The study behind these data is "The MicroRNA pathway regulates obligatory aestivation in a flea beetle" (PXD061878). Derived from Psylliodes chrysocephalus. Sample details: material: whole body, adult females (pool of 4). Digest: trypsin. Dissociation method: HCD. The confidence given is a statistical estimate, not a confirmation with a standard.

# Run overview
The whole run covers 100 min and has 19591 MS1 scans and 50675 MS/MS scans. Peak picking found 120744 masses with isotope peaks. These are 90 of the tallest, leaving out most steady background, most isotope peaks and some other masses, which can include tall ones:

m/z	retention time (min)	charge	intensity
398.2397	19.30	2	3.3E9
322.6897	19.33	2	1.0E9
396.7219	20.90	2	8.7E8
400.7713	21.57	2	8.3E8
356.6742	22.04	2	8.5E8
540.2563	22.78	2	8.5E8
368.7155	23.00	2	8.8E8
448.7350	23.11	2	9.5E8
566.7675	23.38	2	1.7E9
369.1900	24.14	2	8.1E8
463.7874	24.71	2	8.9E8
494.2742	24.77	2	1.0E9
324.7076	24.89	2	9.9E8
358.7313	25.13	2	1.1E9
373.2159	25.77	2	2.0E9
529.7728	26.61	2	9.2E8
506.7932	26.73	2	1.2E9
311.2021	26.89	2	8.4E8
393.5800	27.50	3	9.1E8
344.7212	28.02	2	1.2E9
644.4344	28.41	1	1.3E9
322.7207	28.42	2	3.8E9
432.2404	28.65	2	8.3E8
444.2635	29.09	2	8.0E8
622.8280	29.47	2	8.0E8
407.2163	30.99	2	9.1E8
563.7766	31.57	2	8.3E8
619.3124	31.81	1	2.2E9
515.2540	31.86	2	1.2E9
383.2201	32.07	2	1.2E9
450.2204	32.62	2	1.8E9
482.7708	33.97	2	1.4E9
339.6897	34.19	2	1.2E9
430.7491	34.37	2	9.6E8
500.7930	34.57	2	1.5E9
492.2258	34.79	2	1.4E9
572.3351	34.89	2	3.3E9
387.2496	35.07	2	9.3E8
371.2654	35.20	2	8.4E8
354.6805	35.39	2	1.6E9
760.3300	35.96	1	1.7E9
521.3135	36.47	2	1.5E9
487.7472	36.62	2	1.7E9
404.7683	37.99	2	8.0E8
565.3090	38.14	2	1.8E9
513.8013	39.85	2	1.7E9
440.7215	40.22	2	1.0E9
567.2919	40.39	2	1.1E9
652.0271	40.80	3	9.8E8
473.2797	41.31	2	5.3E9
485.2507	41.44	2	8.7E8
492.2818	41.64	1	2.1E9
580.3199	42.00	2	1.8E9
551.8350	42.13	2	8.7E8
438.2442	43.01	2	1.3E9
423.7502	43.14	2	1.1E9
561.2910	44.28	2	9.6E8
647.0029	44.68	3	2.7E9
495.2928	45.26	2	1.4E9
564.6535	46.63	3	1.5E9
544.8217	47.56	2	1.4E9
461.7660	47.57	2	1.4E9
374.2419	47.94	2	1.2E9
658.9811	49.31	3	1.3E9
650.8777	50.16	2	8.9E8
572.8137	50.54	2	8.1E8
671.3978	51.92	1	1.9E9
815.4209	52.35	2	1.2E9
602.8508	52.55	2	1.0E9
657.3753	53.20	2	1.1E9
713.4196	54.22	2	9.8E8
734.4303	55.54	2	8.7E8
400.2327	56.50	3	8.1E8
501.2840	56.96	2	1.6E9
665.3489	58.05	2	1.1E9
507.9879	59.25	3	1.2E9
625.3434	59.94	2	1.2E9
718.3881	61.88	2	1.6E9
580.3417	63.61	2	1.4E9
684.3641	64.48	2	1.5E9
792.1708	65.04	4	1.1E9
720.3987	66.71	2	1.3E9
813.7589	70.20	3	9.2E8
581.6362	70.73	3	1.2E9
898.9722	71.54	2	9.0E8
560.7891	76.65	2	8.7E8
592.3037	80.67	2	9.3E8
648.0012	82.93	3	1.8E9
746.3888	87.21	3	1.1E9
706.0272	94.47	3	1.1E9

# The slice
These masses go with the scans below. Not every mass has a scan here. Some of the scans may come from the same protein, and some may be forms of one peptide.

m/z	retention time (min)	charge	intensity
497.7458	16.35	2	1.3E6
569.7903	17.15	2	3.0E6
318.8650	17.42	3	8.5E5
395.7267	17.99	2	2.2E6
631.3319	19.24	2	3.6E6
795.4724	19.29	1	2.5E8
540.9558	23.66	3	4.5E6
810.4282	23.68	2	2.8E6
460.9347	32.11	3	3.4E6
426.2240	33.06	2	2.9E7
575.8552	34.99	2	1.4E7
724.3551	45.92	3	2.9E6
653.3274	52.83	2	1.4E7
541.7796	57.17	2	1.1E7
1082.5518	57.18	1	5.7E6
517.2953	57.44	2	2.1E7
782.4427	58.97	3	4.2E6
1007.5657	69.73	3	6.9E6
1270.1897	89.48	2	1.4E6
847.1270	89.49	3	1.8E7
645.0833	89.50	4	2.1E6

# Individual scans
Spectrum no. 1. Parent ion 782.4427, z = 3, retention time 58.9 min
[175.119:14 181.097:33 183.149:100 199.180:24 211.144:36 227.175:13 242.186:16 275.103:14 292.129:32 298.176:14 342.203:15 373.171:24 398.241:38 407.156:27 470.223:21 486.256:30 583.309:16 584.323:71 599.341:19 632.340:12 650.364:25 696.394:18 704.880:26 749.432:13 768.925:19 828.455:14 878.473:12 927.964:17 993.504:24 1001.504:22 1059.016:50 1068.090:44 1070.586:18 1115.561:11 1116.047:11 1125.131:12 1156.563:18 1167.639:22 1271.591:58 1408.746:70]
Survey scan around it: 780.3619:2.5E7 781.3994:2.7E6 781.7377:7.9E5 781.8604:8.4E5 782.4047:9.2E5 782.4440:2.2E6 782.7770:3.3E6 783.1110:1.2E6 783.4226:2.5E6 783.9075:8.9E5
Assignments:
183.149 → a(2)
584.323 → y(11)++
1408.746 → y(14)
1068.090 → y(21)++
398.241 → y(4)
211.144 → b(2)
704.880 → y(14)++
199.180 → int. LI-CO
373.171 → int. ISGD
1167.639 → y(11)
470.223 → b(5)
768.925 → y(15)++
1070.586 → y(10)
696.394 → b(7)
583.309 → b(6)
242.186 → int. LK
342.203 → int. DLI
298.176 → b(3)
227.175 → int. LI
632.340 → y(6)
Sequence: PISGDLILKPGSPPEIVYAPGPK
Assignment confidence: firm
Also possible: -

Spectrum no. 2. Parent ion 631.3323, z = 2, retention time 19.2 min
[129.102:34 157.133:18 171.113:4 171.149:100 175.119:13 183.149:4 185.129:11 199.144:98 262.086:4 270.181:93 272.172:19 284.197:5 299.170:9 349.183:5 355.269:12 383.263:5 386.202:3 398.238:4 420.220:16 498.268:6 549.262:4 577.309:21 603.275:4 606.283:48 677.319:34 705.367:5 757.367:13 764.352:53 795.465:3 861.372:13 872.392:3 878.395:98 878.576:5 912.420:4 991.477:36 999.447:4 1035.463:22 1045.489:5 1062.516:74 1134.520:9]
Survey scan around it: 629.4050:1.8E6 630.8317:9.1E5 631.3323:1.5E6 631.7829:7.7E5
Assignments:
171.149 → a(2)
199.144 → b(2)
878.395 → y(9)
270.181 → b(3)
1062.516 → y(11)
764.352 → y(8)
606.283 → y(6)
991.477 → y(10)
677.319 → y(7)
157.133 → int. AL-CO
420.220 → y(4)
861.372 → y(9)-NH3
175.119 → y(1)
355.269 → a(4)
185.129 → int. AL
299.170 → int. ALN
383.263 → b(4)
284.197 → int. VAL
1045.489 → y(11)-NH3
349.183 → y(3)
549.262 → y(5)
171.113 → int. VA
398.238 → int. VALN
386.202 → int. ALNS
Sequence: VVALNSAGEASSR selected as M+1
Assignment confidence: firm
Also possible: -

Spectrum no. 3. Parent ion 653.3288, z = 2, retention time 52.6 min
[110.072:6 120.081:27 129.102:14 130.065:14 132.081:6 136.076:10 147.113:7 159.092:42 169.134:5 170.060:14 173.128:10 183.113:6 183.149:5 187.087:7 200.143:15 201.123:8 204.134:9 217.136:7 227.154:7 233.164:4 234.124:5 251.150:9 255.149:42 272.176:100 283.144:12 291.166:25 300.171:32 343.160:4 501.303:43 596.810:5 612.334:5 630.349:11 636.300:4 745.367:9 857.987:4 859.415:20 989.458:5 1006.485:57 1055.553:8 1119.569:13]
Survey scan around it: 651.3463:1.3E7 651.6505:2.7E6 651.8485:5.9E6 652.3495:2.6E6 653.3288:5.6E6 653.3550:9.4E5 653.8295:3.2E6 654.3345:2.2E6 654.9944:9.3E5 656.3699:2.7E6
Assignments:
272.176 → a(2)
1006.485 → y(9)
501.303 → y(5)
159.092 → imm. W
300.171 → b(2)
120.081 → imm. F
291.166 → y(3)
859.415 → y(8)
129.102 → y(1)-H2O
1119.569 → y(10)
630.349 → y(6)
173.128 → int. IS-CO
745.367 → y(7)
204.134 → y(2)
201.123 → int. IS
147.113 → y(1)
183.113 → int. IS-H2O
612.334 → y(6)-H2O
989.458 → y(9)-NH3
Sequence: WLFNDEPISGK
Assignment confidence: firm
Also possible: -

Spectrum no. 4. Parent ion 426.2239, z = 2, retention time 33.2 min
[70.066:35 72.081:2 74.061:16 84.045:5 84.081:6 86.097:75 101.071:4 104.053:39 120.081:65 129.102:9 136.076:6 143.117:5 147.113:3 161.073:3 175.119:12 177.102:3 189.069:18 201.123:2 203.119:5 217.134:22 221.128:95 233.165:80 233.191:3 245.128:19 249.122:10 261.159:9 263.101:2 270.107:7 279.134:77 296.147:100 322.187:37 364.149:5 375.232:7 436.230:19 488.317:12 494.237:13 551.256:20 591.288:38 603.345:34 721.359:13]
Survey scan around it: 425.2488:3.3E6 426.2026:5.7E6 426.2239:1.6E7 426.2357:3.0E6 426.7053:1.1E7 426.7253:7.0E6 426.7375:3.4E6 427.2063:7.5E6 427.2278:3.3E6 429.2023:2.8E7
Assignments:
296.147 → y(5)++
233.165 → a(2)
86.097 → imm. L/I
120.081 → imm. F
591.288 → y(5)
322.187 → y(2)
70.066 → imm. P
494.237 → y(4)
175.119 → y(1)
261.159 → b(2)
270.107 → int. PGD
263.101 → int. DF
Sequence: FIPGDFR
Assignment confidence: tentative
Also possible: -

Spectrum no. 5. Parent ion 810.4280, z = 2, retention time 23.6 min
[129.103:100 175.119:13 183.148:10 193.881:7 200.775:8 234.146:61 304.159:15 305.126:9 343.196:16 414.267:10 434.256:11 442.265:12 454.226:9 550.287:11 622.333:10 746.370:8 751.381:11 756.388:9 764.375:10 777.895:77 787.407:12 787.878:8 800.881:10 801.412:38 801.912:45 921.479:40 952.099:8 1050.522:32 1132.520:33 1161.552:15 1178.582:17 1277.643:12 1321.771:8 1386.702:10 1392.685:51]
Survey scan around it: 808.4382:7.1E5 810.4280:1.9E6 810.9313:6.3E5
Assignments:
129.103 → y(1)-H2O
234.146 → y(2)
1392.685 → y(13)
801.912 → prec-NH3++
921.479 → y(9)
801.412 → prec-H2O++
1050.522 → y(10)
1178.582 → y(11)
343.196 → b(3)
1161.552 → y(11)-NH3
1277.643 → y(12)
442.265 → b(4)
434.256 → y(4)
550.287 → b(10)++
751.381 → y(7)
1386.702 → b(13)
414.267 → a(4)
622.333 → y(6)
756.388 → b(7)
746.370 → y(14)++
Sequence: KVDVQEGIETSSISK
Assignment confidence: firm
Also possible: -

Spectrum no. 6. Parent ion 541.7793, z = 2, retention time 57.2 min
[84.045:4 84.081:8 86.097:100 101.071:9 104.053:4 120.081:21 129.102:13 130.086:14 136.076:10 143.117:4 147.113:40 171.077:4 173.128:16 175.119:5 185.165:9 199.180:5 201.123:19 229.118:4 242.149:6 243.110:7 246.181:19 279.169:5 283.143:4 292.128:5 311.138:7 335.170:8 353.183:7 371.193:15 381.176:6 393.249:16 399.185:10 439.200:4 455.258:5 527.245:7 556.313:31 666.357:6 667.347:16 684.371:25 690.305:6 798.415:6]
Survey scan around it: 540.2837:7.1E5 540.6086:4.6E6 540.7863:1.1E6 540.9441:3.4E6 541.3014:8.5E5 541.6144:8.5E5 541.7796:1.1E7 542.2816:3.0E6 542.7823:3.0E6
Assignments:
86.097 → imm. L/I
147.113 → y(1)
556.313 → y(4)
684.371 → y(5)
120.081 → imm. F
246.181 → y(2)
201.123 → int. SL
173.128 → int. SL-CO
393.249 → y(3)
667.347 → y(5)-NH3
371.193 → a(4)
130.086 → y(1)-NH3
129.102 → y(1)-H2O
136.076 → imm. Y
399.185 → b(4)
101.071 → imm. Q
84.081 → imm. K-NH3
311.138 → int. YF
527.245 → b(5)
690.305 → b(6)
242.149 → int. LQ
381.176 → b(4)-H2O
292.128 → int. QY
439.200 → int. QYF
84.045 → a(1)
171.077 → a(2)
283.143 → int. YF-CO
Sequence: [Gln->pyro-Glu]-QSSLQYFVK
Assignment confidence: firm
Also possible: -

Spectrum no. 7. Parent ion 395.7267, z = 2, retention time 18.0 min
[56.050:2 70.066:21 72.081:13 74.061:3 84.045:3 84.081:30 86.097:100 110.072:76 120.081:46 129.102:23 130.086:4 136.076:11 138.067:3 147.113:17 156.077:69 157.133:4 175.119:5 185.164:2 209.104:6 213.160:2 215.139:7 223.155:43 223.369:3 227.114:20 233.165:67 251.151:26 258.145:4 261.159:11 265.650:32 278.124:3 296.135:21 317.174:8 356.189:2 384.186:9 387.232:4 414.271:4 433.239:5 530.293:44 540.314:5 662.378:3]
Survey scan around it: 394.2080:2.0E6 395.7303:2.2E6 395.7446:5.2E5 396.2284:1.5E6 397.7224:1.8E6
Assignments: none made
Sequence: none found

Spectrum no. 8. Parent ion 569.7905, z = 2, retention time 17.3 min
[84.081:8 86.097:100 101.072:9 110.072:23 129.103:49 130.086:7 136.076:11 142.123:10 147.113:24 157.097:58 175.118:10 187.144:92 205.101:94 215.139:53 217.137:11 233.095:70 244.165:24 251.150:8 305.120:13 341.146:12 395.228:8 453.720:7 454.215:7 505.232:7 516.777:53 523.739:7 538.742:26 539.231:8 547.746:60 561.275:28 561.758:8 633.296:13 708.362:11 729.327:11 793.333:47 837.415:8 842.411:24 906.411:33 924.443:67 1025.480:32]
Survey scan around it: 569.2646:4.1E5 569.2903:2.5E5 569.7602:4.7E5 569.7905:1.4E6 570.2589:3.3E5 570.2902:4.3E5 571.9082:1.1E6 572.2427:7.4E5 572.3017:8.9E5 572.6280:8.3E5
Assignments:
86.097 → imm. L/I
187.144 → a(2)
924.443 → y(8)
215.139 → b(2)
129.103 → y(1)-H2O
1025.480 → y(9)
561.275 → prec-NH3++
147.113 → y(1)
708.362 → y(6)
101.072 → imm. Q
84.081 → imm. K-NH3
395.228 → y(3)
837.415 → y(7)
130.086 → y(1)-NH3
454.215 → y(8)-NH3++
453.720 → y(8)-H2O++
Sequence: ITSENAQTFK
Assignment confidence: firm
Also possible: -

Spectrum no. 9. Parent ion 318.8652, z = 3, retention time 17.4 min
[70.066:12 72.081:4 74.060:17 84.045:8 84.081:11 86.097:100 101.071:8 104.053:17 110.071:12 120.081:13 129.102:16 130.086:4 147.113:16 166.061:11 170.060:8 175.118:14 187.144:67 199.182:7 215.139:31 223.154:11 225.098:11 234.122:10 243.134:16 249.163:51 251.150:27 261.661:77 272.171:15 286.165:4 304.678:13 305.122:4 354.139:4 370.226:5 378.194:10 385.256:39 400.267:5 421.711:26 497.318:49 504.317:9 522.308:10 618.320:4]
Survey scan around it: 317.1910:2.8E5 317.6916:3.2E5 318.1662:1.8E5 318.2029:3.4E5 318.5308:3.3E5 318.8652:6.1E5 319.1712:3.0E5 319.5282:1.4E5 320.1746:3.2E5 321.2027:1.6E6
Assignments:
86.097 → imm. L/I
187.144 → a(2)
249.163 → y(4)++
497.318 → y(4)
215.139 → b(2)
74.060 → a(1)
243.134 → int. IE
175.118 → y(1)
304.678 → y(5)-H2O++
70.066 → imm. P
84.081 → imm. K-NH3
84.045 → imm. E-H2O
400.267 → y(3)
370.226 → y(6)++
Sequence: TIIEPPKR selected as M+1
Assignment confidence: good
Also possible: -

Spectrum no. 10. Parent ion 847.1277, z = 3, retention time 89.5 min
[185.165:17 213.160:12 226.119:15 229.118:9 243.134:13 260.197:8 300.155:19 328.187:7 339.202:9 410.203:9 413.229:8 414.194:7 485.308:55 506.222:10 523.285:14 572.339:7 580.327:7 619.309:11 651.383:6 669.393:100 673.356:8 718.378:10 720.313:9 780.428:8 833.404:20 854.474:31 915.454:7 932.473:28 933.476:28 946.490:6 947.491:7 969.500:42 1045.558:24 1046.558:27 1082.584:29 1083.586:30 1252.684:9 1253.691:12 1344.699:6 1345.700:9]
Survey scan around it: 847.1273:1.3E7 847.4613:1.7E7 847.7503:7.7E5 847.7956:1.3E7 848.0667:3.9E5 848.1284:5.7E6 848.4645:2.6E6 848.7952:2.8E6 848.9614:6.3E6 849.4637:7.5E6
Assignments:
669.393 → y(6)
485.308 → y(4)
969.500 → y(9)
854.474 → y(8)
1083.586 → y(10) iso1
1082.584 → y(10)
933.476 → b(8) iso1
932.473 → b(8)
1046.558 → b(9) iso1
1045.558 → b(9)
833.404 → b(7)
300.155 → int. LEG
185.165 → a(2)
226.119 → int. QP
523.285 → int. PSPQI
243.134 → int. LE
213.160 → b(2)
1253.691 → y(12) iso1
619.309 → b(5)
506.222 → int. VDQY
718.378 → b(6)
1252.684 → y(12)
1345.700 → b(12) iso1
339.202 → int. PQI
229.118 → int. LD
410.203 → int. QPSP
260.197 → y(2)
780.428 → y(7)-NH3
328.187 → b(3)
915.454 → b(8)-NH3
572.339 → y(5)
651.383 → y(6)-H2O
1344.699 → b(12)
Sequence: IVDQYVDVILEGILDGQPSPQIK
Assignment confidence: firm
Also possible: -

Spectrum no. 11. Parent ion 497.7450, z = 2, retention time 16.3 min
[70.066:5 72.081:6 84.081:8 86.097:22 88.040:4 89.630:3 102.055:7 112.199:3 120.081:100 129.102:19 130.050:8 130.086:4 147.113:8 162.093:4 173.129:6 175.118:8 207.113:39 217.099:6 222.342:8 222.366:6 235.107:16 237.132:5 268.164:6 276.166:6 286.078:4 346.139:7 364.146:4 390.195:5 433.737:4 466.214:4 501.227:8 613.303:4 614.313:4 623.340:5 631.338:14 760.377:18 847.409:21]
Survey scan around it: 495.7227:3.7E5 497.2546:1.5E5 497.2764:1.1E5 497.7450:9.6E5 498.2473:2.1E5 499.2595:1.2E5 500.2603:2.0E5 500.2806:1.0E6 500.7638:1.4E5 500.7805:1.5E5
Assignments:
120.081 → imm. F
207.113 → a(2)
86.097 → imm. L/I
847.409 → y(7)
129.102 → y(1)-H2O
760.377 → y(6)
235.107 → b(2)
631.338 → y(5)
84.081 → imm. K-NH3
501.227 → y(4)-NH3
147.113 → y(1)
346.139 → b(3)-H2O
102.055 → imm. E
217.099 → b(2)-H2O
390.195 → y(3)
88.040 → imm. D
130.086 → y(1)-NH3
614.313 → y(5)-NH3
364.146 → b(3)
Sequence: FSEIQQDK
Assignment confidence: firm
Also possible: -

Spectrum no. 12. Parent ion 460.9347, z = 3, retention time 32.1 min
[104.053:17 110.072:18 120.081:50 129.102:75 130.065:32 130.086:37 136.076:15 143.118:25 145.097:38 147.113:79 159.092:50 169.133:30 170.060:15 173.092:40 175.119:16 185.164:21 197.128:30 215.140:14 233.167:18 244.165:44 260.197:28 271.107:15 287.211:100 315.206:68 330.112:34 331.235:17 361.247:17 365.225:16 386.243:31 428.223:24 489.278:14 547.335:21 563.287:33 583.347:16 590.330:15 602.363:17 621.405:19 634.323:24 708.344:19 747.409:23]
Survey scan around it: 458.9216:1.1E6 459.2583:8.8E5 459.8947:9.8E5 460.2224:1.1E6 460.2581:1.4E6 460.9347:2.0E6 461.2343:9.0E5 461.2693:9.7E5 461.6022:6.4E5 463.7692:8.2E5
Assignments:
147.113 → y(1)
129.102 → y(1)-H2O
159.092 → imm. W
244.165 → y(2)
130.086 → y(1)-NH3
547.335 → y(10)++
365.225 → y(10)+++
583.347 → y(5)
Sequence: WTPVVSKPEIPK
Assignment confidence: good
Also possible: -

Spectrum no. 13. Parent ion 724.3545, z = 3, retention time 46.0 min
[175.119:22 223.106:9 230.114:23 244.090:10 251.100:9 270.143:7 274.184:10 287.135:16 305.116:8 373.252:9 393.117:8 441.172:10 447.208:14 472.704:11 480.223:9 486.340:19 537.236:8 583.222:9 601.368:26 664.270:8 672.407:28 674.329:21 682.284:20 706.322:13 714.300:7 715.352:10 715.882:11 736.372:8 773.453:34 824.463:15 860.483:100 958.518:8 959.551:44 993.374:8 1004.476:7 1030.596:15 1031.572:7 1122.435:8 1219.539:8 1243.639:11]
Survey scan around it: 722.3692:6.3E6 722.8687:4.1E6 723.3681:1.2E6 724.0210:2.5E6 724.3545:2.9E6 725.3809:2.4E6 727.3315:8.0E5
Assignments:
860.483 → y(8)
959.551 → y(9)
773.453 → y(7)
672.407 → y(6)
601.368 → y(5)
230.114 → int. GTA
175.119 → y(1)
682.284 → b(6)
486.340 → y(4)
287.135 → int. GGTA
1030.596 → y(10)
274.184 → y(2)
251.100 → b(2)
373.252 → y(3)
583.222 → b(5)
223.106 → a(2)
664.270 → b(6)-H2O
393.117 → b(3)-H2O
1122.435 → b(11)-H2O
736.372 → y(15)-NH3++
Sequence: YSC[Carbamidomethyl]TAVNEGGTAVSTADLVVR selected as M+1
Assignment confidence: firm
Also possible: -

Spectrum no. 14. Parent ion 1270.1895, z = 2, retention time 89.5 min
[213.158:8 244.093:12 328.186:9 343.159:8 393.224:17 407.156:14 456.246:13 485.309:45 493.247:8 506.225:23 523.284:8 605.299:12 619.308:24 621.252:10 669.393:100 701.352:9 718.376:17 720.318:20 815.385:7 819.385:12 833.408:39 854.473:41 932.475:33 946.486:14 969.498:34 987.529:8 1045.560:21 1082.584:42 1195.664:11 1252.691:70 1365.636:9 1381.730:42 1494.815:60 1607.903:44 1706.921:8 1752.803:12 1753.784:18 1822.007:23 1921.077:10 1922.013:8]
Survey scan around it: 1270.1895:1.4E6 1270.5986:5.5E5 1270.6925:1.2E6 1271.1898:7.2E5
The same neutral mass as scan 10, at another charge and at about the same time. The peaks in common include scan 10's b(8), b(9), y(4), y(6), y(8), y(9), y(10) and y(12).
Assignments:
669.393 → y(6)
1252.691 → y(12)
1494.815 → y(14)
485.309 → y(4)
1607.903 → y(15)
1082.584 → y(10)
1381.730 → y(13)
854.473 → y(8)
833.408 → b(7)
969.498 → y(9)
932.475 → b(8)
619.308 → b(5)
506.225 → int. VDQY
1822.007 → y(17)
1045.560 → b(9)
718.376 → b(6)
407.156 → int. DQY
456.246 → b(4)
244.093 → int. DQ
1195.664 → y(11)
1921.077 → y(18)
328.186 → b(3)
701.352 → b(6)-NH3
213.158 → b(2)
343.159 → int. VDQ
523.284 → int. PSPQI
815.385 → b(7)-H2O
Sequence: IVDQYVDVILEGILDGQPSPQIK
Assignment confidence: firm
Also possible: -

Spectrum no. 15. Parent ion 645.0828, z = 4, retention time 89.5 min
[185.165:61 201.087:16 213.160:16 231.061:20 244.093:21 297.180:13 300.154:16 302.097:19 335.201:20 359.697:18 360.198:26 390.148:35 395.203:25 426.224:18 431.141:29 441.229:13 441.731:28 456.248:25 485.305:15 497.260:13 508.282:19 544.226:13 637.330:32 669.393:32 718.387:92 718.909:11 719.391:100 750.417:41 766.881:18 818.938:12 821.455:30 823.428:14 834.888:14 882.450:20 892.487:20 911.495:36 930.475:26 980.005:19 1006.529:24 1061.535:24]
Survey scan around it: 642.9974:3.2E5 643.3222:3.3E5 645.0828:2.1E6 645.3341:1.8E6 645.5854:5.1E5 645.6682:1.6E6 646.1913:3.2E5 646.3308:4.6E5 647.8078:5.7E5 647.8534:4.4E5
Assignments:
718.387 → b(6)
185.165 → a(2)
669.393 → y(6)
930.475 → y(17)++
456.248 → b(4)
1061.535 → y(19)++
335.201 → y(6)++
980.005 → y(18)++
766.881 → y(14)++
213.160 → b(2)
485.305 → y(4)
823.428 → y(15)++
Sequence: IVDQYVDVILEGILDGQPSPQIK with a calcium ion in place of two protons (+37.947 Da) (unlocalised)
Assignment confidence: tentative
Also possible: -

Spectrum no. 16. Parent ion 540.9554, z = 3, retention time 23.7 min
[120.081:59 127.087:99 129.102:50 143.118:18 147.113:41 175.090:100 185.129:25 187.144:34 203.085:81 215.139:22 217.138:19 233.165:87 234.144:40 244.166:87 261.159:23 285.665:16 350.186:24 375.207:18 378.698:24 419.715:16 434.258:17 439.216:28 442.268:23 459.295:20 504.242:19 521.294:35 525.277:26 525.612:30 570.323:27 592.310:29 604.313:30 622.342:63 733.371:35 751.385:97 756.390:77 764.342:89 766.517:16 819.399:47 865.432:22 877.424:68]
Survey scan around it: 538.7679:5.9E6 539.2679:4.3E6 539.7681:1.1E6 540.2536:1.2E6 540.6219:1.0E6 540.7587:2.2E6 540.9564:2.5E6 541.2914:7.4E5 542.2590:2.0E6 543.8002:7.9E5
Assignments:
751.385 → y(7)
756.390 → b(7)
622.342 → y(6)
129.102 → y(1)-H2O
147.113 → y(1)
234.144 → y(2)
733.371 → y(7)-H2O
521.294 → y(5)
570.323 → b(5)
350.186 → b(6)++
378.698 → b(7)++
442.268 → b(4)
434.258 → y(4)
285.665 → b(5)++
Sequence: KVDVQEGIETSSISK selected as M+1
Assignment confidence: firm
Also possible: -

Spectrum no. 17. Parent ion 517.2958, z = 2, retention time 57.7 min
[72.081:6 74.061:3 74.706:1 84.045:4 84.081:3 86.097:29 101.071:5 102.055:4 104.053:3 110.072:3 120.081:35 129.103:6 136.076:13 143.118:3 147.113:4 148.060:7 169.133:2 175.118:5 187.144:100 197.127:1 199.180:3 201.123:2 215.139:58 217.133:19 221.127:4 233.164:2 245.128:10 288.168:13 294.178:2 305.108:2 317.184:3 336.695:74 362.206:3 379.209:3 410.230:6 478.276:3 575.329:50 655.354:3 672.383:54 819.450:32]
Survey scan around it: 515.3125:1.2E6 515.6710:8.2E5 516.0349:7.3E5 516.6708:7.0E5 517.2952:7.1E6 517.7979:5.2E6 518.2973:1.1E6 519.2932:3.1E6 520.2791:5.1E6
Assignments:
187.144 → a(2)
336.695 → y(6)++
215.139 → b(2)
672.383 → y(6)
575.329 → y(5)
120.081 → imm. F
819.450 → y(7)
86.097 → imm. L/I
217.133 → int. FP-CO
288.168 → y(5)++
245.128 → int. FP
410.230 → y(7)++
72.081 → imm. V
175.118 → y(1)
478.276 → y(4)
379.209 → y(3)
74.061 → a(1)
362.206 → b(3)
655.354 → y(6)-NH3
294.178 → int. PPV
197.127 → b(2)-H2O
Sequence: TIFPPVFGR
Assignment confidence: firm
Also possible: -

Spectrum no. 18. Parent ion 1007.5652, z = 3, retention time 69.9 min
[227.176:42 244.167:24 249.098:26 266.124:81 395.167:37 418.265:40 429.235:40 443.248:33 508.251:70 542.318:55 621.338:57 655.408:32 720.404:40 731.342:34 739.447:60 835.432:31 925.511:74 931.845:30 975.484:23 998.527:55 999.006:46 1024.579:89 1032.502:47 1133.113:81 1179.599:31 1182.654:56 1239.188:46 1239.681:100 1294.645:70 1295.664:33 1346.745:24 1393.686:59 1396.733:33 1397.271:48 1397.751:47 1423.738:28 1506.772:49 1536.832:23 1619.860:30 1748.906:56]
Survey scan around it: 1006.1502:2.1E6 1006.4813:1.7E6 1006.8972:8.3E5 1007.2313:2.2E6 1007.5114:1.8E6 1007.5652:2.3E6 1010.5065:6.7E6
Assignments:
1239.681 → y(23)++ iso1
1024.579 → y(9)
1133.113 → y(21)++
925.511 → y(8)
739.447 → y(6)
1182.654 → y(22)++
542.318 → b(5)
1239.188 → y(23)++
227.176 → b(2)
429.235 → int. LTDV
1396.733 → y(26)++
443.248 → b(4)
655.408 → b(6)
1423.738 → y(13)
1536.832 → y(14)
Sequence: LLTDVLVSEGDKVILEGNVVGEPRPEIK selected as M+2
Assignment confidence: good
Also possible: -

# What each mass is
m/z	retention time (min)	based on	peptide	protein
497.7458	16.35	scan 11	FSEIQQDK	Ig-like domain-containing protein (A0A9P0D3B4)
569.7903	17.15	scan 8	ITSENAQTFK	Ig-like domain-containing protein (A0A9P0D3B4)
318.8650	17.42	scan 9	TIIEPPKR selected as M+1	Ig-like domain-containing protein (A0A9P0D3B4)
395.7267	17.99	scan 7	unlabelled	-
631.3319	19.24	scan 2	VVALNSAGEASSR selected as M+1	Ig-like domain-containing protein (A0A9P0D3B4)
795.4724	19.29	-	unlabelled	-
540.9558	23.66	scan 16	KVDVQEGIETSSISK selected as M+1	Ig-like domain-containing protein (A0A9P0D3B4)
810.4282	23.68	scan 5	KVDVQEGIETSSISK	Ig-like domain-containing protein (A0A9P0D3B4)
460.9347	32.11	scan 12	WTPVVSKPEIPK	Ig-like domain-containing protein (A0A9P0D3B4)
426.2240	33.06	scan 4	FIPGDFR (only a guess)	Ig-like domain-containing protein (A0A9P0D3B4), if the peptide is right
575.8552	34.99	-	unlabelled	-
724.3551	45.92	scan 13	YSC[Carbamidomethyl]TAVNEGGTAVSTADLVVR selected as M+1	Ig-like domain-containing protein (A0A9P0D3B4)
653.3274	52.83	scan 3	WLFNDEPISGK	Ig-like domain-containing protein (A0A9P0D3B4)
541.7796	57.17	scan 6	[Gln->pyro-Glu]-QSSLQYFVK	Ig-like domain-containing protein (A0A9P0D3B4)
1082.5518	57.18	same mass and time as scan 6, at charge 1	[Gln->pyro-Glu]-QSSLQYFVK	Ig-like domain-containing protein (A0A9P0D3B4)
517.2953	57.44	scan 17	TIFPPVFGR	Ig-like domain-containing protein (A0A9P0D3B4)
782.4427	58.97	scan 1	PISGDLILKPGSPPEIVYAPGPK	Ig-like domain-containing protein (A0A9P0D3B4)
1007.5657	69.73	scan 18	LLTDVLVSEGDKVILEGNVVGEPRPEIK selected as M+2	Ig-like domain-containing protein (A0A9P0D3B4)
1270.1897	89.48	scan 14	IVDQYVDVILEGILDGQPSPQIK	Ig-like domain-containing protein (A0A9P0D3B4)
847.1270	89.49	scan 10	IVDQYVDVILEGILDGQPSPQIK	Ig-like domain-containing protein (A0A9P0D3B4)
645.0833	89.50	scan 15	IVDQYVDVILEGILDGQPSPQIK with a calcium ion in place of two protons (+37.947 Da) (unlocalised) (only a guess)	Ig-like domain-containing protein (A0A9P0D3B4), if the peptide is right

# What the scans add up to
- Scans 1, 2, 3, 5, 6, 8, 9, 10, 11, 12, 13, 14, 16, 17 and 18: 13 peptides of Ig-like domain-containing protein (PSYICH_LOCUS13317, A0A9P0D3B4). These scans cover residues 1852-1864, 1898-1925, 2034-2044, 2157-2166, 2239-2261, 2299-2319, 2321-2329, 2544-2567, 2778-2785, 2811-2822, 3345-3367 and 3683-3690 of its 3913 residues. Scans 4 and 15 may belong here too.